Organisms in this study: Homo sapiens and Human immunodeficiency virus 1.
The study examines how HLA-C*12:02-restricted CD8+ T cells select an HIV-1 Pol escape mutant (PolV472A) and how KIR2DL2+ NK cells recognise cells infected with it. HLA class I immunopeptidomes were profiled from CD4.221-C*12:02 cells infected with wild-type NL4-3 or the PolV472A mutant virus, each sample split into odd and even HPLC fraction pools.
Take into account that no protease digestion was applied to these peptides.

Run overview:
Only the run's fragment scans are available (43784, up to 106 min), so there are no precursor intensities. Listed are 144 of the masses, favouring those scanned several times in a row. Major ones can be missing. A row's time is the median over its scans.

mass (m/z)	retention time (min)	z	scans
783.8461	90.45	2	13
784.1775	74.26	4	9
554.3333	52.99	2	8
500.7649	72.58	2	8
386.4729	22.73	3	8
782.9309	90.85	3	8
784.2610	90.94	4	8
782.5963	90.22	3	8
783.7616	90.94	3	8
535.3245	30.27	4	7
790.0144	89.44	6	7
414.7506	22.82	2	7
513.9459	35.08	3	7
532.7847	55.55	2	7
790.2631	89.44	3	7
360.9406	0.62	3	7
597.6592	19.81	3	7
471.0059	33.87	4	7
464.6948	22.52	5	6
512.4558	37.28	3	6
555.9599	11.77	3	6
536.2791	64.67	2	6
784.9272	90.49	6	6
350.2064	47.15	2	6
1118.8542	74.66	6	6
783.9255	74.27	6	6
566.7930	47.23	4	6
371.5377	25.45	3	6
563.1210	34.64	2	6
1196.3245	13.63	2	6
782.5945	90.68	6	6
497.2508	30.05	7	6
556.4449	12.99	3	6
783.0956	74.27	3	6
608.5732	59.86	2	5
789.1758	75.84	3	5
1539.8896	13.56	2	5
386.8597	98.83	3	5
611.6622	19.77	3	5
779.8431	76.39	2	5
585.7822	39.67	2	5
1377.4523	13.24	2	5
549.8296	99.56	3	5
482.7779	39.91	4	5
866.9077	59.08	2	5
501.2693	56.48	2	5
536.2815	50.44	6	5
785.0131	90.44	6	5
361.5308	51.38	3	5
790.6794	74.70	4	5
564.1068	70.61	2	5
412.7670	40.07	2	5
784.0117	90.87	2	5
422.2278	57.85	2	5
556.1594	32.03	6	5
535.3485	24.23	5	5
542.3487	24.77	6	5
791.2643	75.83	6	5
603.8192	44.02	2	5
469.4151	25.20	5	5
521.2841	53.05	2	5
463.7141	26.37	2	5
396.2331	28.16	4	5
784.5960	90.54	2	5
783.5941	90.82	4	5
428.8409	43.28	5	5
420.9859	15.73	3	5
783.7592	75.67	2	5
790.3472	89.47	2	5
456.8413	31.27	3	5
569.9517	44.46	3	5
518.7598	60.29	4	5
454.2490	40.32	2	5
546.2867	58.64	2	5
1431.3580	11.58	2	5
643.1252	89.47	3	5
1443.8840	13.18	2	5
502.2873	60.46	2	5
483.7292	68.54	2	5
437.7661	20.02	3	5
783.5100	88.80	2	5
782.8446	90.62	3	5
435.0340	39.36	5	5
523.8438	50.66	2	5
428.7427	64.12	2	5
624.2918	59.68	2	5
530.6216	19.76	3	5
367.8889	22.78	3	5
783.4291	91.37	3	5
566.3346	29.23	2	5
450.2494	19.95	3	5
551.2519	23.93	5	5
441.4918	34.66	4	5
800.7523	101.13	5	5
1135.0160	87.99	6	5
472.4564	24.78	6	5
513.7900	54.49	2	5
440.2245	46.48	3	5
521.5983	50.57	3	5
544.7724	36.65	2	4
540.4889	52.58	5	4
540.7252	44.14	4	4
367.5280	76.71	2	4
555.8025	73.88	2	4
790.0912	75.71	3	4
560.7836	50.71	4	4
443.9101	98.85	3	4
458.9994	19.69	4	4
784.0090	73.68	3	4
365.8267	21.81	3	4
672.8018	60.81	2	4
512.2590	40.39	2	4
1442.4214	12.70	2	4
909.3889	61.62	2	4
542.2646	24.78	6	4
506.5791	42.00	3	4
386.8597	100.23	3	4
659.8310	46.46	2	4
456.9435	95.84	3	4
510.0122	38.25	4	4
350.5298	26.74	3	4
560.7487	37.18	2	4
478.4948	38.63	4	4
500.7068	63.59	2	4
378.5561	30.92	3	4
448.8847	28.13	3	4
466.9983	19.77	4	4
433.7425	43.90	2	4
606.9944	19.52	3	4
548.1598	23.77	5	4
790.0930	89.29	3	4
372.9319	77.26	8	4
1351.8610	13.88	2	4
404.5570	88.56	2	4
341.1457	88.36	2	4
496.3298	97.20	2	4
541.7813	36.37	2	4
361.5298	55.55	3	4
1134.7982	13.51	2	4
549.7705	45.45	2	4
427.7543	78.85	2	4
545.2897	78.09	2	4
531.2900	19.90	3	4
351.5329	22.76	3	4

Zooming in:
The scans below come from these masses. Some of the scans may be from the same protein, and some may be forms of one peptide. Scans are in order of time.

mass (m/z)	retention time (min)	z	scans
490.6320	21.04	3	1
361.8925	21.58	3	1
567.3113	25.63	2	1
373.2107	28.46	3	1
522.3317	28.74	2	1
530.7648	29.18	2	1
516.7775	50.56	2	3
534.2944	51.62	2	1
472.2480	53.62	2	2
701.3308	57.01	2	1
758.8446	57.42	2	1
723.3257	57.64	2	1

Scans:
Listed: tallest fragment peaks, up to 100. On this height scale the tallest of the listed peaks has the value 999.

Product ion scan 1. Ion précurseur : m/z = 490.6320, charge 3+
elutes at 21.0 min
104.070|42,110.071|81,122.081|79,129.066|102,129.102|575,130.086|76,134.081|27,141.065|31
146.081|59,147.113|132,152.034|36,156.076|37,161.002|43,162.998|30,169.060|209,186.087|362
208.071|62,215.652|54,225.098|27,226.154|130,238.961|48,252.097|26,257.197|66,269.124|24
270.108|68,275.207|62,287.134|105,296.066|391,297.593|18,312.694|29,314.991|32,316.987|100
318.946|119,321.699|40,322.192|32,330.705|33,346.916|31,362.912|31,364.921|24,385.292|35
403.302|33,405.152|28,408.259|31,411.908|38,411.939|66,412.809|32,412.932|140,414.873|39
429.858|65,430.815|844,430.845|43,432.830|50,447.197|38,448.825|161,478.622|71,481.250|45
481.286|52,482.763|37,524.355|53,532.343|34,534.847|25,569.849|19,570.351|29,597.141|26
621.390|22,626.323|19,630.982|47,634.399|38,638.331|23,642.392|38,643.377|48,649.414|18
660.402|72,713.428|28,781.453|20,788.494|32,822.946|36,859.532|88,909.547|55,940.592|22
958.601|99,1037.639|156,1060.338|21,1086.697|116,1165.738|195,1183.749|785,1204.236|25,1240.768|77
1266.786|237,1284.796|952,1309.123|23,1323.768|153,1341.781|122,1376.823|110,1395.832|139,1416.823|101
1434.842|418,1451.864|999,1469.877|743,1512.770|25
Top candidate: GQTPKVAKQEKKK
Match probability: 99%
Next best: none found
From: Ubiquitin-like FUBI-ribosomal protein eS30 fusion protein (FAU, P62861)
Explained peaks: 1284.796 (y11), 1183.749 (y10), 1469.877 (precursor), 129.102 (y1-H2O), 186.087 (b2), 1266.786 (y11-H2O), 169.060 (b2-NH3), 1165.738 (y10-H2O), 1323.768 (b12), 1395.832 (y12-NH3), 147.113 (y1), 1086.697 (y9), 287.134 (b3), 958.601 (y8), 859.532 (y7), 130.086 (y1-NH3), 660.402 (y5), 270.108 (b3-NH3), 257.197 (y2-H2O), 275.207 (y2), 524.355 (int. PKVAK), 643.377 (y5-NH3), 321.699 (y5-H2O^2), 642.392 (y5-H2O), 385.292 (y3-H2O), 532.343 (y4), 403.302 (y3), 330.705 (y5^2), 322.192 (y5-NH3^2), 788.494 (y6), 534.847 (y9-H2O^2), 269.124 (b3-H2O), 940.592 (y8-H2O)

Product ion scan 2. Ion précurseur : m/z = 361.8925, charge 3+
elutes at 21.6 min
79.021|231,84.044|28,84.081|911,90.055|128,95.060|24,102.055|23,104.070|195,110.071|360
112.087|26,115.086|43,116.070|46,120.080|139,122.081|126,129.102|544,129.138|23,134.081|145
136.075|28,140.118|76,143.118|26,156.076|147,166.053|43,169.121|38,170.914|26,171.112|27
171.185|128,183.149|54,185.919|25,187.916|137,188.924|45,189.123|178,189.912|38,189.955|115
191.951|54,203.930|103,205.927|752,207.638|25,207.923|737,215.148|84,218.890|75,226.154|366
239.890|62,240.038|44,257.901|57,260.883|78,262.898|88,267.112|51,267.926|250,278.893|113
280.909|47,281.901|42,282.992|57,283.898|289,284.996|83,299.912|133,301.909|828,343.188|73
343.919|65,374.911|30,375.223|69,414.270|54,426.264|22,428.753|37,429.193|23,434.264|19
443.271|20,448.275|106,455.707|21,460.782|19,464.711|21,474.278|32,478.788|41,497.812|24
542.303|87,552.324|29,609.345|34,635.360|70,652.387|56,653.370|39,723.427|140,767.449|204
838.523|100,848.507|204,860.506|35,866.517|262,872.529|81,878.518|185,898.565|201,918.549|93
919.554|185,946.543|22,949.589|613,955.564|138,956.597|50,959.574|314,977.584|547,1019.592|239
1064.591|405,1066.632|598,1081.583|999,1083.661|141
Top candidate: KVRGQTPKVA
Match probability: 90%
Next best: none found
From: Ubiquitin-like FUBI-ribosomal protein eS30 fusion protein (FAU, P62861)
Explained peaks: 84.081 (imm K-NH3), 977.584 (b9-NH3), 767.449 (b7), 878.518 (b8-NH3), 189.123 (y2), 1083.661 (precursor), 955.564 (y9), 90.055 (y1), 448.275 (b8^2), 375.223 (b7-H2O^2), 652.387 (b6-H2O), 414.270 (y4), 653.370 (b6-NH3), 428.753 (y8^2), 552.324 (b5-NH3), 84.044 (imm Q-NH3), 171.112 (y2-H2O), 112.087 (imm R-NH3), 207.638 (y4^2), 497.812 (b9^2)

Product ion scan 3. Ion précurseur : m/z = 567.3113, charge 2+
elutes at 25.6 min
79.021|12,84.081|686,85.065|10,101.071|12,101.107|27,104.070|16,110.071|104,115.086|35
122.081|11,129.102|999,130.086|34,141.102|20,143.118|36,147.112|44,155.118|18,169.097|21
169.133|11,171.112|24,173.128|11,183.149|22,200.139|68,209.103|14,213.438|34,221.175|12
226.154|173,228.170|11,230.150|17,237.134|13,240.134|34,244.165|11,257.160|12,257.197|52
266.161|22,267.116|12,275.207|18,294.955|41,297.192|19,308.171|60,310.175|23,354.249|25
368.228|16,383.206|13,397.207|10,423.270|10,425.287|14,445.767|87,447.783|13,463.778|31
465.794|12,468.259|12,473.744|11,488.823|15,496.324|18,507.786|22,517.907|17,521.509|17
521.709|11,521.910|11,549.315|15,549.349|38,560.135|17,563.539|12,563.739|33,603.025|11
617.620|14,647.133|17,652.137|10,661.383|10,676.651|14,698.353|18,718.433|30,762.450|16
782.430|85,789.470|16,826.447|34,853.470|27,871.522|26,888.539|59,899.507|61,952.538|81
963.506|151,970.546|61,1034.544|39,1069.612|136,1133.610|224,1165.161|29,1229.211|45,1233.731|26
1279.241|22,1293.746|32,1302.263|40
Top candidate: VAHKIM[Oxidation]QKY
Match probability: 90%
Next best: none found
From: Splicing factor 45 (RBM17, Q96I25)
Explained peaks: 84.081 (imm K-NH3), 1133.610 (precursor), 963.506 (y7), 110.071 (imm H), 952.538 (b8), 970.546 (y8-CH4SO), 899.507 (y7-CH4SO), 308.171 (b3), 888.539 (b8-CH4SO), 1034.544 (y8), 549.349 (b5), 143.118 (a2), 826.447 (y6), 101.107 (imm K), 171.112 (b2), 310.175 (y2), 698.353 (y5), 762.450 (y6-CH4SO), 468.259 (b8-NH3^2), 101.071 (imm Q), 473.744 (y7-NH3^2)

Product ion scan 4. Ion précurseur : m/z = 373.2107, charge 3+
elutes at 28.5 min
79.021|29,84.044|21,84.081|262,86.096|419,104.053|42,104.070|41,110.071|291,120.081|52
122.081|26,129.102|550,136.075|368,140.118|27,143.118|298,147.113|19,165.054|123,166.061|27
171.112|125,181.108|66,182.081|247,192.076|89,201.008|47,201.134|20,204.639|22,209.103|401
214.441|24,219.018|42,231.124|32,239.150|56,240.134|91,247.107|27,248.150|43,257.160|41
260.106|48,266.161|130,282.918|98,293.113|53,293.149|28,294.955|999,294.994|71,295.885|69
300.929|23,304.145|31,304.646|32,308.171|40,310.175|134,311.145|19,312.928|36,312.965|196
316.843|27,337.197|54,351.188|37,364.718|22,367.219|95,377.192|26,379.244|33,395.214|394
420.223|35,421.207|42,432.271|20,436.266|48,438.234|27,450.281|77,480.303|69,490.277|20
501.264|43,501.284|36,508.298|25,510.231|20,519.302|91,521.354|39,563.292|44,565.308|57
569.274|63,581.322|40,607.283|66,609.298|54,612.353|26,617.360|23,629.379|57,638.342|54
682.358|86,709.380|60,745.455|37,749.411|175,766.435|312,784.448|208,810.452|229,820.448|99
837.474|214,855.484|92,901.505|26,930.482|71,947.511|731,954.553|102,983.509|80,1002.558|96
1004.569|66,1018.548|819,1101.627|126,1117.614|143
Against scan 3, this peptide measures about 16.00 Da lighter. The peaks in common include scan 3's b2, b3 and y2. Moved by the same mass: scan 3's y5 to 682.358, y6 to 810.452, y7 to 947.511, y8 to 1018.548.
Top candidate: VAHKIMQKY
Match probability: 99%
Next best: none found
From: Splicing factor 45 (RBM17, Q96I25)
Explained peaks: 1018.548 (y8), 947.511 (y7), 86.096 (imm L/I), 136.075 (imm Y), 143.118 (a2), 110.071 (imm H), 84.081 (imm K-NH3), 182.081 (y1), 810.452 (y6), 1117.614 (precursor), 310.175 (y2), 171.112 (b2), 682.358 (y5), 450.281 (int. AHKI), 930.482 (y7-NH3), 569.274 (y4), 337.197 (int. AHK), 436.266 (b4), 501.264 (y8-NH3^2), 104.053 (imm M), 421.207 (y3-NH3), 308.171 (b3), 501.284 (int. KIMQ), 420.223 (y3-H2O), 379.244 (int. HKI), 293.149 (y2-NH3), 438.234 (y3), 84.044 (imm Q-NH3)

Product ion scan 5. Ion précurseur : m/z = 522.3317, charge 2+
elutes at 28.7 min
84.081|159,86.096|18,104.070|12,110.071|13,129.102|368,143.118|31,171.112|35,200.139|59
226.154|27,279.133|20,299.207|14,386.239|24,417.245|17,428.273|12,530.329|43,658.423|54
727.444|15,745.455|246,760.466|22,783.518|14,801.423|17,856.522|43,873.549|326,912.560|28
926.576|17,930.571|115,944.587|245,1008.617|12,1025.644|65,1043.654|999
Top candidate: VAKSKLREL
Match probability: 99%
Next best: none found
From: Ribosome-binding protein 1 (RRBP1, Q9P2E9)
Explained peaks: 1043.654 (precursor), 873.549 (y7), 745.455 (y6), 944.587 (y8), 84.081 (imm K-NH3), 658.423 (y5), 530.329 (y4), 856.522 (y7-NH3), 171.112 (b2), 143.118 (a2), 912.560 (b8), 386.239 (b4), 86.096 (imm L/I), 926.576 (y8-H2O), 417.245 (y3), 727.444 (y6-H2O), 299.207 (b3), 783.518 (b7), 428.273 (y7-H2O^2)

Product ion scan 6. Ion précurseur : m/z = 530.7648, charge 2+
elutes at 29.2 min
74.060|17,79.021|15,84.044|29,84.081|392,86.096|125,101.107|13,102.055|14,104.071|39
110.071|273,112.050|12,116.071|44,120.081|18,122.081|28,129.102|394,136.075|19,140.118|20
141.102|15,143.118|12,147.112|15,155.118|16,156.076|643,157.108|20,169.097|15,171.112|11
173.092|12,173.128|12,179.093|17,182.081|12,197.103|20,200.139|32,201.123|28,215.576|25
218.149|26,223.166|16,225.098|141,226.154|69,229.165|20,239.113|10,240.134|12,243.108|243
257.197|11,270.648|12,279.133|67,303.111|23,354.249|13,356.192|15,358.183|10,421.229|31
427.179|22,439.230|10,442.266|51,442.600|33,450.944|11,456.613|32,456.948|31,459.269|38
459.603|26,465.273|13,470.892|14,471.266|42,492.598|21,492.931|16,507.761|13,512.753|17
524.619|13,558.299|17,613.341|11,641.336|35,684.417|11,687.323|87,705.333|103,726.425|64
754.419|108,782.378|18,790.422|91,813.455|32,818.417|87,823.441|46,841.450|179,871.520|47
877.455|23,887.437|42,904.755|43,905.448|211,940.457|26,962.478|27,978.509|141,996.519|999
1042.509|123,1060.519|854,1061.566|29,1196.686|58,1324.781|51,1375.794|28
Top candidate: RSNLSM[Oxidation]ISH
Match probability: 99%
Next best: none found
From: STE20-related kinase adapter protein alpha (STRADA, Q7RTN6)
Explained peaks: 1060.519 (precursor), 156.076 (y1), 110.071 (imm H), 243.108 (y2), 905.448 (b8), 841.450 (b8-CH4SO), 225.098 (y2-H2O), 86.096 (imm L/I), 754.419 (b7-CH4SO), 705.333 (b6), 790.422 (a7), 687.323 (b6-H2O), 818.417 (b7), 887.437 (b8-H2O), 471.266 (b4), 641.336 (b6-CH4SO), 877.455 (a8), 558.299 (b5), 356.192 (y3), 270.648 (b5-H2O^2), 358.183 (b3), 439.230 (y4-CH4SO)

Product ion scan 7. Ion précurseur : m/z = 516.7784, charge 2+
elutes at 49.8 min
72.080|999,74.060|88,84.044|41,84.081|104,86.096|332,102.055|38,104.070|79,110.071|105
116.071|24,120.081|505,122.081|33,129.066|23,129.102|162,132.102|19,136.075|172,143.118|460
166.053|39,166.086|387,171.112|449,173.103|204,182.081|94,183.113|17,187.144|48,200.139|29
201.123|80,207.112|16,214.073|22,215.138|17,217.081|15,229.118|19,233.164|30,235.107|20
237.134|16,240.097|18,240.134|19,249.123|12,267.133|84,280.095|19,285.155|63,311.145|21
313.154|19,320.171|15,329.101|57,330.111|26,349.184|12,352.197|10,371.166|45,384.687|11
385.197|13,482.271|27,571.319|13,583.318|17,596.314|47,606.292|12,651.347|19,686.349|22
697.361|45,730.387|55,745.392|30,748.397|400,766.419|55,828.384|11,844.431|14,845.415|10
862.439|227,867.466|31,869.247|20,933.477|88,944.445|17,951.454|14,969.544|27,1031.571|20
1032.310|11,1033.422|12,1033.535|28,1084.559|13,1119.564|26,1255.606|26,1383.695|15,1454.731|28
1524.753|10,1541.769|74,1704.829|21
Top candidate: VANPRLDTF
Match probability: 99%
Next best: none found
From: DNA-directed RNA polymerases I and III subunit RPAC1 (POLR1C, O15160)
Explained peaks: 72.080 (imm V), 120.081 (imm F), 143.118 (a2), 171.112 (b2), 748.397 (y6), 166.086 (y1), 86.096 (imm L/I), 862.439 (y7), 74.060 (imm T), 933.477 (y8), 267.133 (y2), 201.123 (int. LD-CO), 285.155 (b3), 766.419 (b7), 730.387 (y6-H2O), 867.466 (b8), 482.271 (int. PRLD), 229.118 (int. LD), 651.347 (y5), 583.318 (int. PRLDT), 217.081 (int. DT), 844.431 (y7-H2O), 249.123 (y2-H2O), 845.415 (y7-NH3)

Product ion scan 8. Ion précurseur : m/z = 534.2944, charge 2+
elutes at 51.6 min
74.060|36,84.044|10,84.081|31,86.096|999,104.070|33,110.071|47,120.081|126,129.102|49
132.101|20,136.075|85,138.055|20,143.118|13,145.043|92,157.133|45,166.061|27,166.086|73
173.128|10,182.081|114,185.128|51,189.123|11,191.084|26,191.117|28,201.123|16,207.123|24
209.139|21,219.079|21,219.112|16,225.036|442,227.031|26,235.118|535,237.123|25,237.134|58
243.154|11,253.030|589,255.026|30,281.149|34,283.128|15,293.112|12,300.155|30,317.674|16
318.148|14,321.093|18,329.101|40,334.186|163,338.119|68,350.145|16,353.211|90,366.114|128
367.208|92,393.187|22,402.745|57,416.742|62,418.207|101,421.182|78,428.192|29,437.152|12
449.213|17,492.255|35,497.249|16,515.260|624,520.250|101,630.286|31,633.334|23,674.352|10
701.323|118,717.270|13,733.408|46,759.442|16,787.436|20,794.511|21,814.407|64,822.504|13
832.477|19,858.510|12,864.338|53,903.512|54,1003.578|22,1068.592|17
Top candidate: M[Oxidation]AVEKVLVY
Match probability: 55%
Next best: something else (prob. 45%)
From: DNA-directed RNA polymerases I and III subunit RPAC1 (POLR1C, O15160), if the peptide is right
Explained peaks: 86.096 (imm L/I), 182.081 (y1), 367.208 (y6-NH3^2), 136.075 (imm Y), 416.742 (y7-NH3^2), 903.512 (y8-NH3), 733.408 (y6-NH3), 281.149 (y2), 84.081 (imm K-NH3), 300.155 (int. AVE), 191.084 (a2), 219.079 (b2), 787.436 (b7), 832.477 (y7-NH3), 759.442 (a7), 318.148 (b3), 822.504 (b8-CH4SO), 84.044 (imm E-H2O), 674.352 (b6)

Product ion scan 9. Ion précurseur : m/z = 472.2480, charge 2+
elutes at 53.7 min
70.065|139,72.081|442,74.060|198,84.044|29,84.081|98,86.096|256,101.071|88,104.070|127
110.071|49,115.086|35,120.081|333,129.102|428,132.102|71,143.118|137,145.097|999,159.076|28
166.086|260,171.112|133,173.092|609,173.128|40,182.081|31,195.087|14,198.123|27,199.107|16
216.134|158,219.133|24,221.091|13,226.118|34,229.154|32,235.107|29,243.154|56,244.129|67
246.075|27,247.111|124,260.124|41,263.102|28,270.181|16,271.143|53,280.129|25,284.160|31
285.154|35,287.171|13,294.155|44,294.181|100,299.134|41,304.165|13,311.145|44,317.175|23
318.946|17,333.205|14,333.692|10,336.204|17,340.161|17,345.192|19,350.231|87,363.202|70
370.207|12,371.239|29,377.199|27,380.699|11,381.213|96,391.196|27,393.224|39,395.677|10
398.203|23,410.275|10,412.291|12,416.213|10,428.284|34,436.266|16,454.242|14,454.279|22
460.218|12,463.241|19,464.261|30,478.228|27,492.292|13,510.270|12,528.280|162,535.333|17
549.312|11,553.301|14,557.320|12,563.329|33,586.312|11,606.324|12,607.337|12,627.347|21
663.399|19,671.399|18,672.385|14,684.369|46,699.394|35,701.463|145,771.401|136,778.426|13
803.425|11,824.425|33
Top candidate: TASGVFSKF
Match probability: 99%
Next best: none found
From: DNA ligase 1 (LIG1, P18858)
Explained peaks: 145.097 (a2), 173.092 (b2), 72.081 (imm V), 120.081 (imm F), 166.086 (y1), 74.060 (a1), 528.280 (y4), 216.134 (int. SK), 771.401 (y7), 294.181 (y2), 84.081 (imm K-NH3), 381.213 (y3), 363.202 (y3-H2O), 244.129 (int. SGV), 684.369 (y6), 260.124 (b3), 299.134 (b4-H2O), 226.118 (int. SGV-H2O), 824.425 (y8-H2O), 235.107 (int. FS), 159.076 (int. AS), 377.199 (y7-H2O^2), 198.123 (int. SK-H2O), 391.196 (int. SGVF), 398.203 (b5-H2O), 627.347 (y5), 463.241 (precursor-H2O^2), 304.165 (int. GVF), 510.270 (y4-H2O), 380.699 (b8-H2O^2), 416.213 (b5)

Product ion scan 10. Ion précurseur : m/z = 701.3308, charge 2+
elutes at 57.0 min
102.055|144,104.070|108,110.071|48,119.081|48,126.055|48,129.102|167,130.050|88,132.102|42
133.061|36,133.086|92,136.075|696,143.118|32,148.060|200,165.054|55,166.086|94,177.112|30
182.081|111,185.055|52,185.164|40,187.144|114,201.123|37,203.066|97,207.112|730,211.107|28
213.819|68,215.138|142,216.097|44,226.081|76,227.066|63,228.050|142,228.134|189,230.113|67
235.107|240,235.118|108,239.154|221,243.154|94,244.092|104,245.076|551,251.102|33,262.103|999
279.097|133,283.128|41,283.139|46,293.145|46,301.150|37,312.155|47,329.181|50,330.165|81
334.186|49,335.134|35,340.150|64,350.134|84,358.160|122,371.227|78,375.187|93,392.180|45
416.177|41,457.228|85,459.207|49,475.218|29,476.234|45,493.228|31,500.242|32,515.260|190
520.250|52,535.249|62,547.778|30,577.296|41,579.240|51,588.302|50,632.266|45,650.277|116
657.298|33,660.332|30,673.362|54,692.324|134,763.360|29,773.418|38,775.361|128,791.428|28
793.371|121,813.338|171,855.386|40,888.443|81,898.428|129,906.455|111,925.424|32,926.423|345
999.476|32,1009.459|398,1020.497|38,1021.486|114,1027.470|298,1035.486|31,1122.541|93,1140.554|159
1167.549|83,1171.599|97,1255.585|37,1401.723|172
Top candidate: AYDGKDYLTLNE
Match probability: 99%
Next best: none found
From: HLA class I histocompatibility antigen, alpha chain E (HLA-E, P13747)
Explained peaks: 262.103 (y2), 207.112 (a2), 136.075 (imm Y), 245.076 (y2-NH3), 1009.459 (b9-H2O), 926.423 (b8), 1027.470 (b9), 235.107 (b2), 148.060 (y1), 228.134 (int. LN), 813.338 (b7), 1140.554 (b10), 102.055 (imm E), 215.138 (int. LT), 692.324 (precursor-H2O^2), 279.097 (int. YD), 898.428 (a8), 358.160 (y3-NH3), 650.277 (b6), 187.144 (int. LT-CO), 244.092 (y2-H2O), 1122.541 (b10-H2O), 375.187 (y3), 130.050 (y1-H2O), 350.134 (b3), 1167.549 (y10), 535.249 (b5), 329.181 (int. TLN), 459.207 (y4-NH3), 476.234 (y4), 632.266 (b6-H2O), 392.180 (int. DYL), 416.177 (int. DGKD), 301.150 (int. DGK), 251.102 (int. YD-CO), 657.298 (y11-NH3^2), 999.476 (a9), 493.228 (int. DYLT)

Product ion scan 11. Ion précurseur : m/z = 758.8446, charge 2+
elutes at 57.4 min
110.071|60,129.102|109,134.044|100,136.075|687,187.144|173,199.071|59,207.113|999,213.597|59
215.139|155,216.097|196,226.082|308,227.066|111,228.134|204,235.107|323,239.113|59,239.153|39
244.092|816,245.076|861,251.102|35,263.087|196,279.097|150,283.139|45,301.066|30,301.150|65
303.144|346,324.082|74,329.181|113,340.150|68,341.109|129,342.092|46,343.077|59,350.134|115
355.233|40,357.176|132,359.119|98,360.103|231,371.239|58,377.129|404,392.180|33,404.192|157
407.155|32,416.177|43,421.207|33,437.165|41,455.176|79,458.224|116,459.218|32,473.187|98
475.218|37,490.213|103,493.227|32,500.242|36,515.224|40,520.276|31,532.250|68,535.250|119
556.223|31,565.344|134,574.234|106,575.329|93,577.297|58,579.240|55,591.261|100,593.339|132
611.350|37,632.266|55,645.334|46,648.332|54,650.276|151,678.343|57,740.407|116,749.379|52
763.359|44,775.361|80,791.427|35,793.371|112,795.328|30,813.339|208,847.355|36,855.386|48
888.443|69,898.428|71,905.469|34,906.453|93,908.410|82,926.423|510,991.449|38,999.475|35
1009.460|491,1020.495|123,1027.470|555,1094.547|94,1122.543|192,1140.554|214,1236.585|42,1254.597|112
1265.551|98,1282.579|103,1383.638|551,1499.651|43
Against scan 10, the neutral mass is about 115.03 Da heavier. Recurring here: that scan's b2, b3, b5, b6, b7, b8, b9 and b10. Moved by the same mass: scan 10's y1 to 263.087 (y2 here), y2 to 377.129 (y3 here), y3 to 490.213 (y4 here), y4 to 591.261 (y5 here), y10 to 1282.579 (y11 here).
Top candidate: AYDGKDYLTLNED
Match probability: 99%
Next best: none found
From: HLA class I histocompatibility antigen, alpha chain E (HLA-E, P13747)
Explained peaks: 207.113 (a2), 245.076 (y2-H2O), 244.092 (int. NE), 136.075 (imm Y), 1027.470 (b9), 1383.638 (b12), 926.423 (b8), 1009.460 (b9-H2O), 377.129 (y3), 235.107 (b2), 226.082 (int. NE-H2O), 360.103 (y3-NH3), 1140.554 (b10), 813.339 (b7), 228.134 (int. LN), 263.087 (y2), 216.097 (int. NE-CO), 1122.543 (b10-H2O), 187.144 (int. LT-CO), 215.139 (int. LT), 650.276 (b6), 279.097 (int. YD), 357.176 (int. LNE), 535.250 (b5), 458.224 (int. TLNE), 350.134 (b3), 329.181 (int. TLN), 1254.597 (b11), 574.234 (y5-NH3), 1282.579 (y11), 490.213 (y4), 134.044 (y1), 591.261 (y5), 1265.551 (y11-NH3), 359.119 (y3-H2O), 473.187 (y4-NH3), 908.410 (b8-H2O), 898.428 (a8), 301.150 (int. DGK), 632.266 (b6-H2O), 416.177 (int. DGKD), 1236.585 (b11-H2O), 999.475 (a9), 251.102 (int. YD-CO), 392.180 (int. DYL), 407.155 (b4), 493.227 (int. DYLT), 520.276 (int. KDYL), 795.328 (b7-H2O)

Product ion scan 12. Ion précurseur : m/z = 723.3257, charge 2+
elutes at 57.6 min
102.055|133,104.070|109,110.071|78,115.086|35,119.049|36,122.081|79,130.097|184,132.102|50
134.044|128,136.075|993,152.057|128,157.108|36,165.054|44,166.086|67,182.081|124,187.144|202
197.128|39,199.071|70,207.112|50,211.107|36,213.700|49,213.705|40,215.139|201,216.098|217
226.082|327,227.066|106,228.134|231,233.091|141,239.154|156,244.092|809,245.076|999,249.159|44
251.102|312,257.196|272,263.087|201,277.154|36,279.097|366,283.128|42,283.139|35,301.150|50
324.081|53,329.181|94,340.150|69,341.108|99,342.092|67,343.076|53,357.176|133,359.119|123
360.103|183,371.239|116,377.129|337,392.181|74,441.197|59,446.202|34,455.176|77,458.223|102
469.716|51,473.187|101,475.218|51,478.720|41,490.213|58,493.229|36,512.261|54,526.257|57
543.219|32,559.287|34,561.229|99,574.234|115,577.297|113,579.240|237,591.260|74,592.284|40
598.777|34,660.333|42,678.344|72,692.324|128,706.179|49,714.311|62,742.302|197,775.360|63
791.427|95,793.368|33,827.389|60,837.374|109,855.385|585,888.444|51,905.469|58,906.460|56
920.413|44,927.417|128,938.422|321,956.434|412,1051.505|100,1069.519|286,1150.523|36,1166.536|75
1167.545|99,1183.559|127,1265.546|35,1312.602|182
Compared with scan 11, this peptide measures about 71.04 Da lighter. Shared peaks include scan 11's y1, y2, y3, y4 and y5. Moved by the same mass: scan 11's b3 to 279.097 (b2 here), b6 to 579.240 (b5 here), b7 to 742.302 (b6 here), b8 to 855.385 (b7 here), b9 to 956.434 (b8 here).
Top candidate: YDGKDYLTLNED
Match probability: 99%
Next best: none found
From: HLA class I histocompatibility antigen, alpha chain E (HLA-E, P13747)
Explained peaks: 245.076 (y2-H2O), 136.075 (imm Y), 244.092 (int. NE), 855.385 (b7), 956.434 (b8), 279.097 (b2), 377.129 (y3), 226.082 (int. NE-H2O), 938.422 (b8-H2O), 251.102 (a2), 1069.519 (b9), 579.240 (b5), 228.134 (int. LN), 216.098 (int. NE-CO), 187.144 (int. LT-CO), 215.139 (int. LT), 263.087 (y2), 742.302 (b6), 360.103 (y3-NH3), 1312.602 (b11), 102.055 (imm E), 357.176 (int. LNE), 134.044 (y1), 1183.559 (b10), 359.119 (y3-H2O), 574.234 (y5-NH3), 837.374 (b7-H2O), 458.223 (int. TLNE), 473.187 (y4-NH3), 1051.505 (b9-H2O), 561.229 (b5-H2O), 1167.545 (y10), 329.181 (int. TLN), 1166.536 (b10-NH3), 591.260 (y5), 392.181 (int. DYL), 714.311 (a6), 827.389 (a7), 490.213 (y4), 526.257 (b9-H2O^2), 469.716 (b8-H2O^2), 301.150 (int. DGK), 249.159 (int. YL-CO), 478.720 (b8^2), 592.284 (b10^2), 197.128 (int. LT-H2O), 493.229 (int. DYLT), 277.154 (int. YL), 1150.523 (y10-NH3), 1265.546 (y11-NH3), 446.202 (b4-H2O)

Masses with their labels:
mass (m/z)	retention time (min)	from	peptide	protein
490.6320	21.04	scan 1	GQTPKVAKQEKKK	FAU
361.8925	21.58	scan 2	KVRGQTPKVA	FAU
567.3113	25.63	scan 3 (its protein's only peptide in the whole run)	VAHKIM[Oxidation]QKY	RBM17 (rests on one peptide)
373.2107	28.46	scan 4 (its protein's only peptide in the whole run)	VAHKIMQKY	RBM17 (rests on one peptide)
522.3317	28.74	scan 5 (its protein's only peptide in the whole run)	VAKSKLREL	RRBP1 (rests on one peptide)
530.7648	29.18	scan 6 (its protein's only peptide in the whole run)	RSNLSM[Oxidation]ISH	STRADA (rests on one peptide)
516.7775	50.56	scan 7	VANPRLDTF	POLR1C
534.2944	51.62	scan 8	M[Oxidation]AVEKVLVY (uncertain)	POLR1C, if the peptide is right
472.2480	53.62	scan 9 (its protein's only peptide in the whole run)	TASGVFSKF	LIG1 (rests on one peptide)
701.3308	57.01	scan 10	AYDGKDYLTLNE	HLA-E
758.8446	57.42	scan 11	AYDGKDYLTLNED	HLA-E
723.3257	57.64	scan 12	YDGKDYLTLNED	HLA-E

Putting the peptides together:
- Scans 1 and 2: 2 peptides of Ubiquitin-like FUBI-ribosomal protein eS30 fusion protein (FAU, P62861). These scans cover residues 85-100 of its 133 residues.
- Scans 10, 11 and 12: 3 peptides of HLA class I histocompatibility antigen, alpha chain E (HLA-E, P13747). These scans cover residues 138-150 of its 358 residues.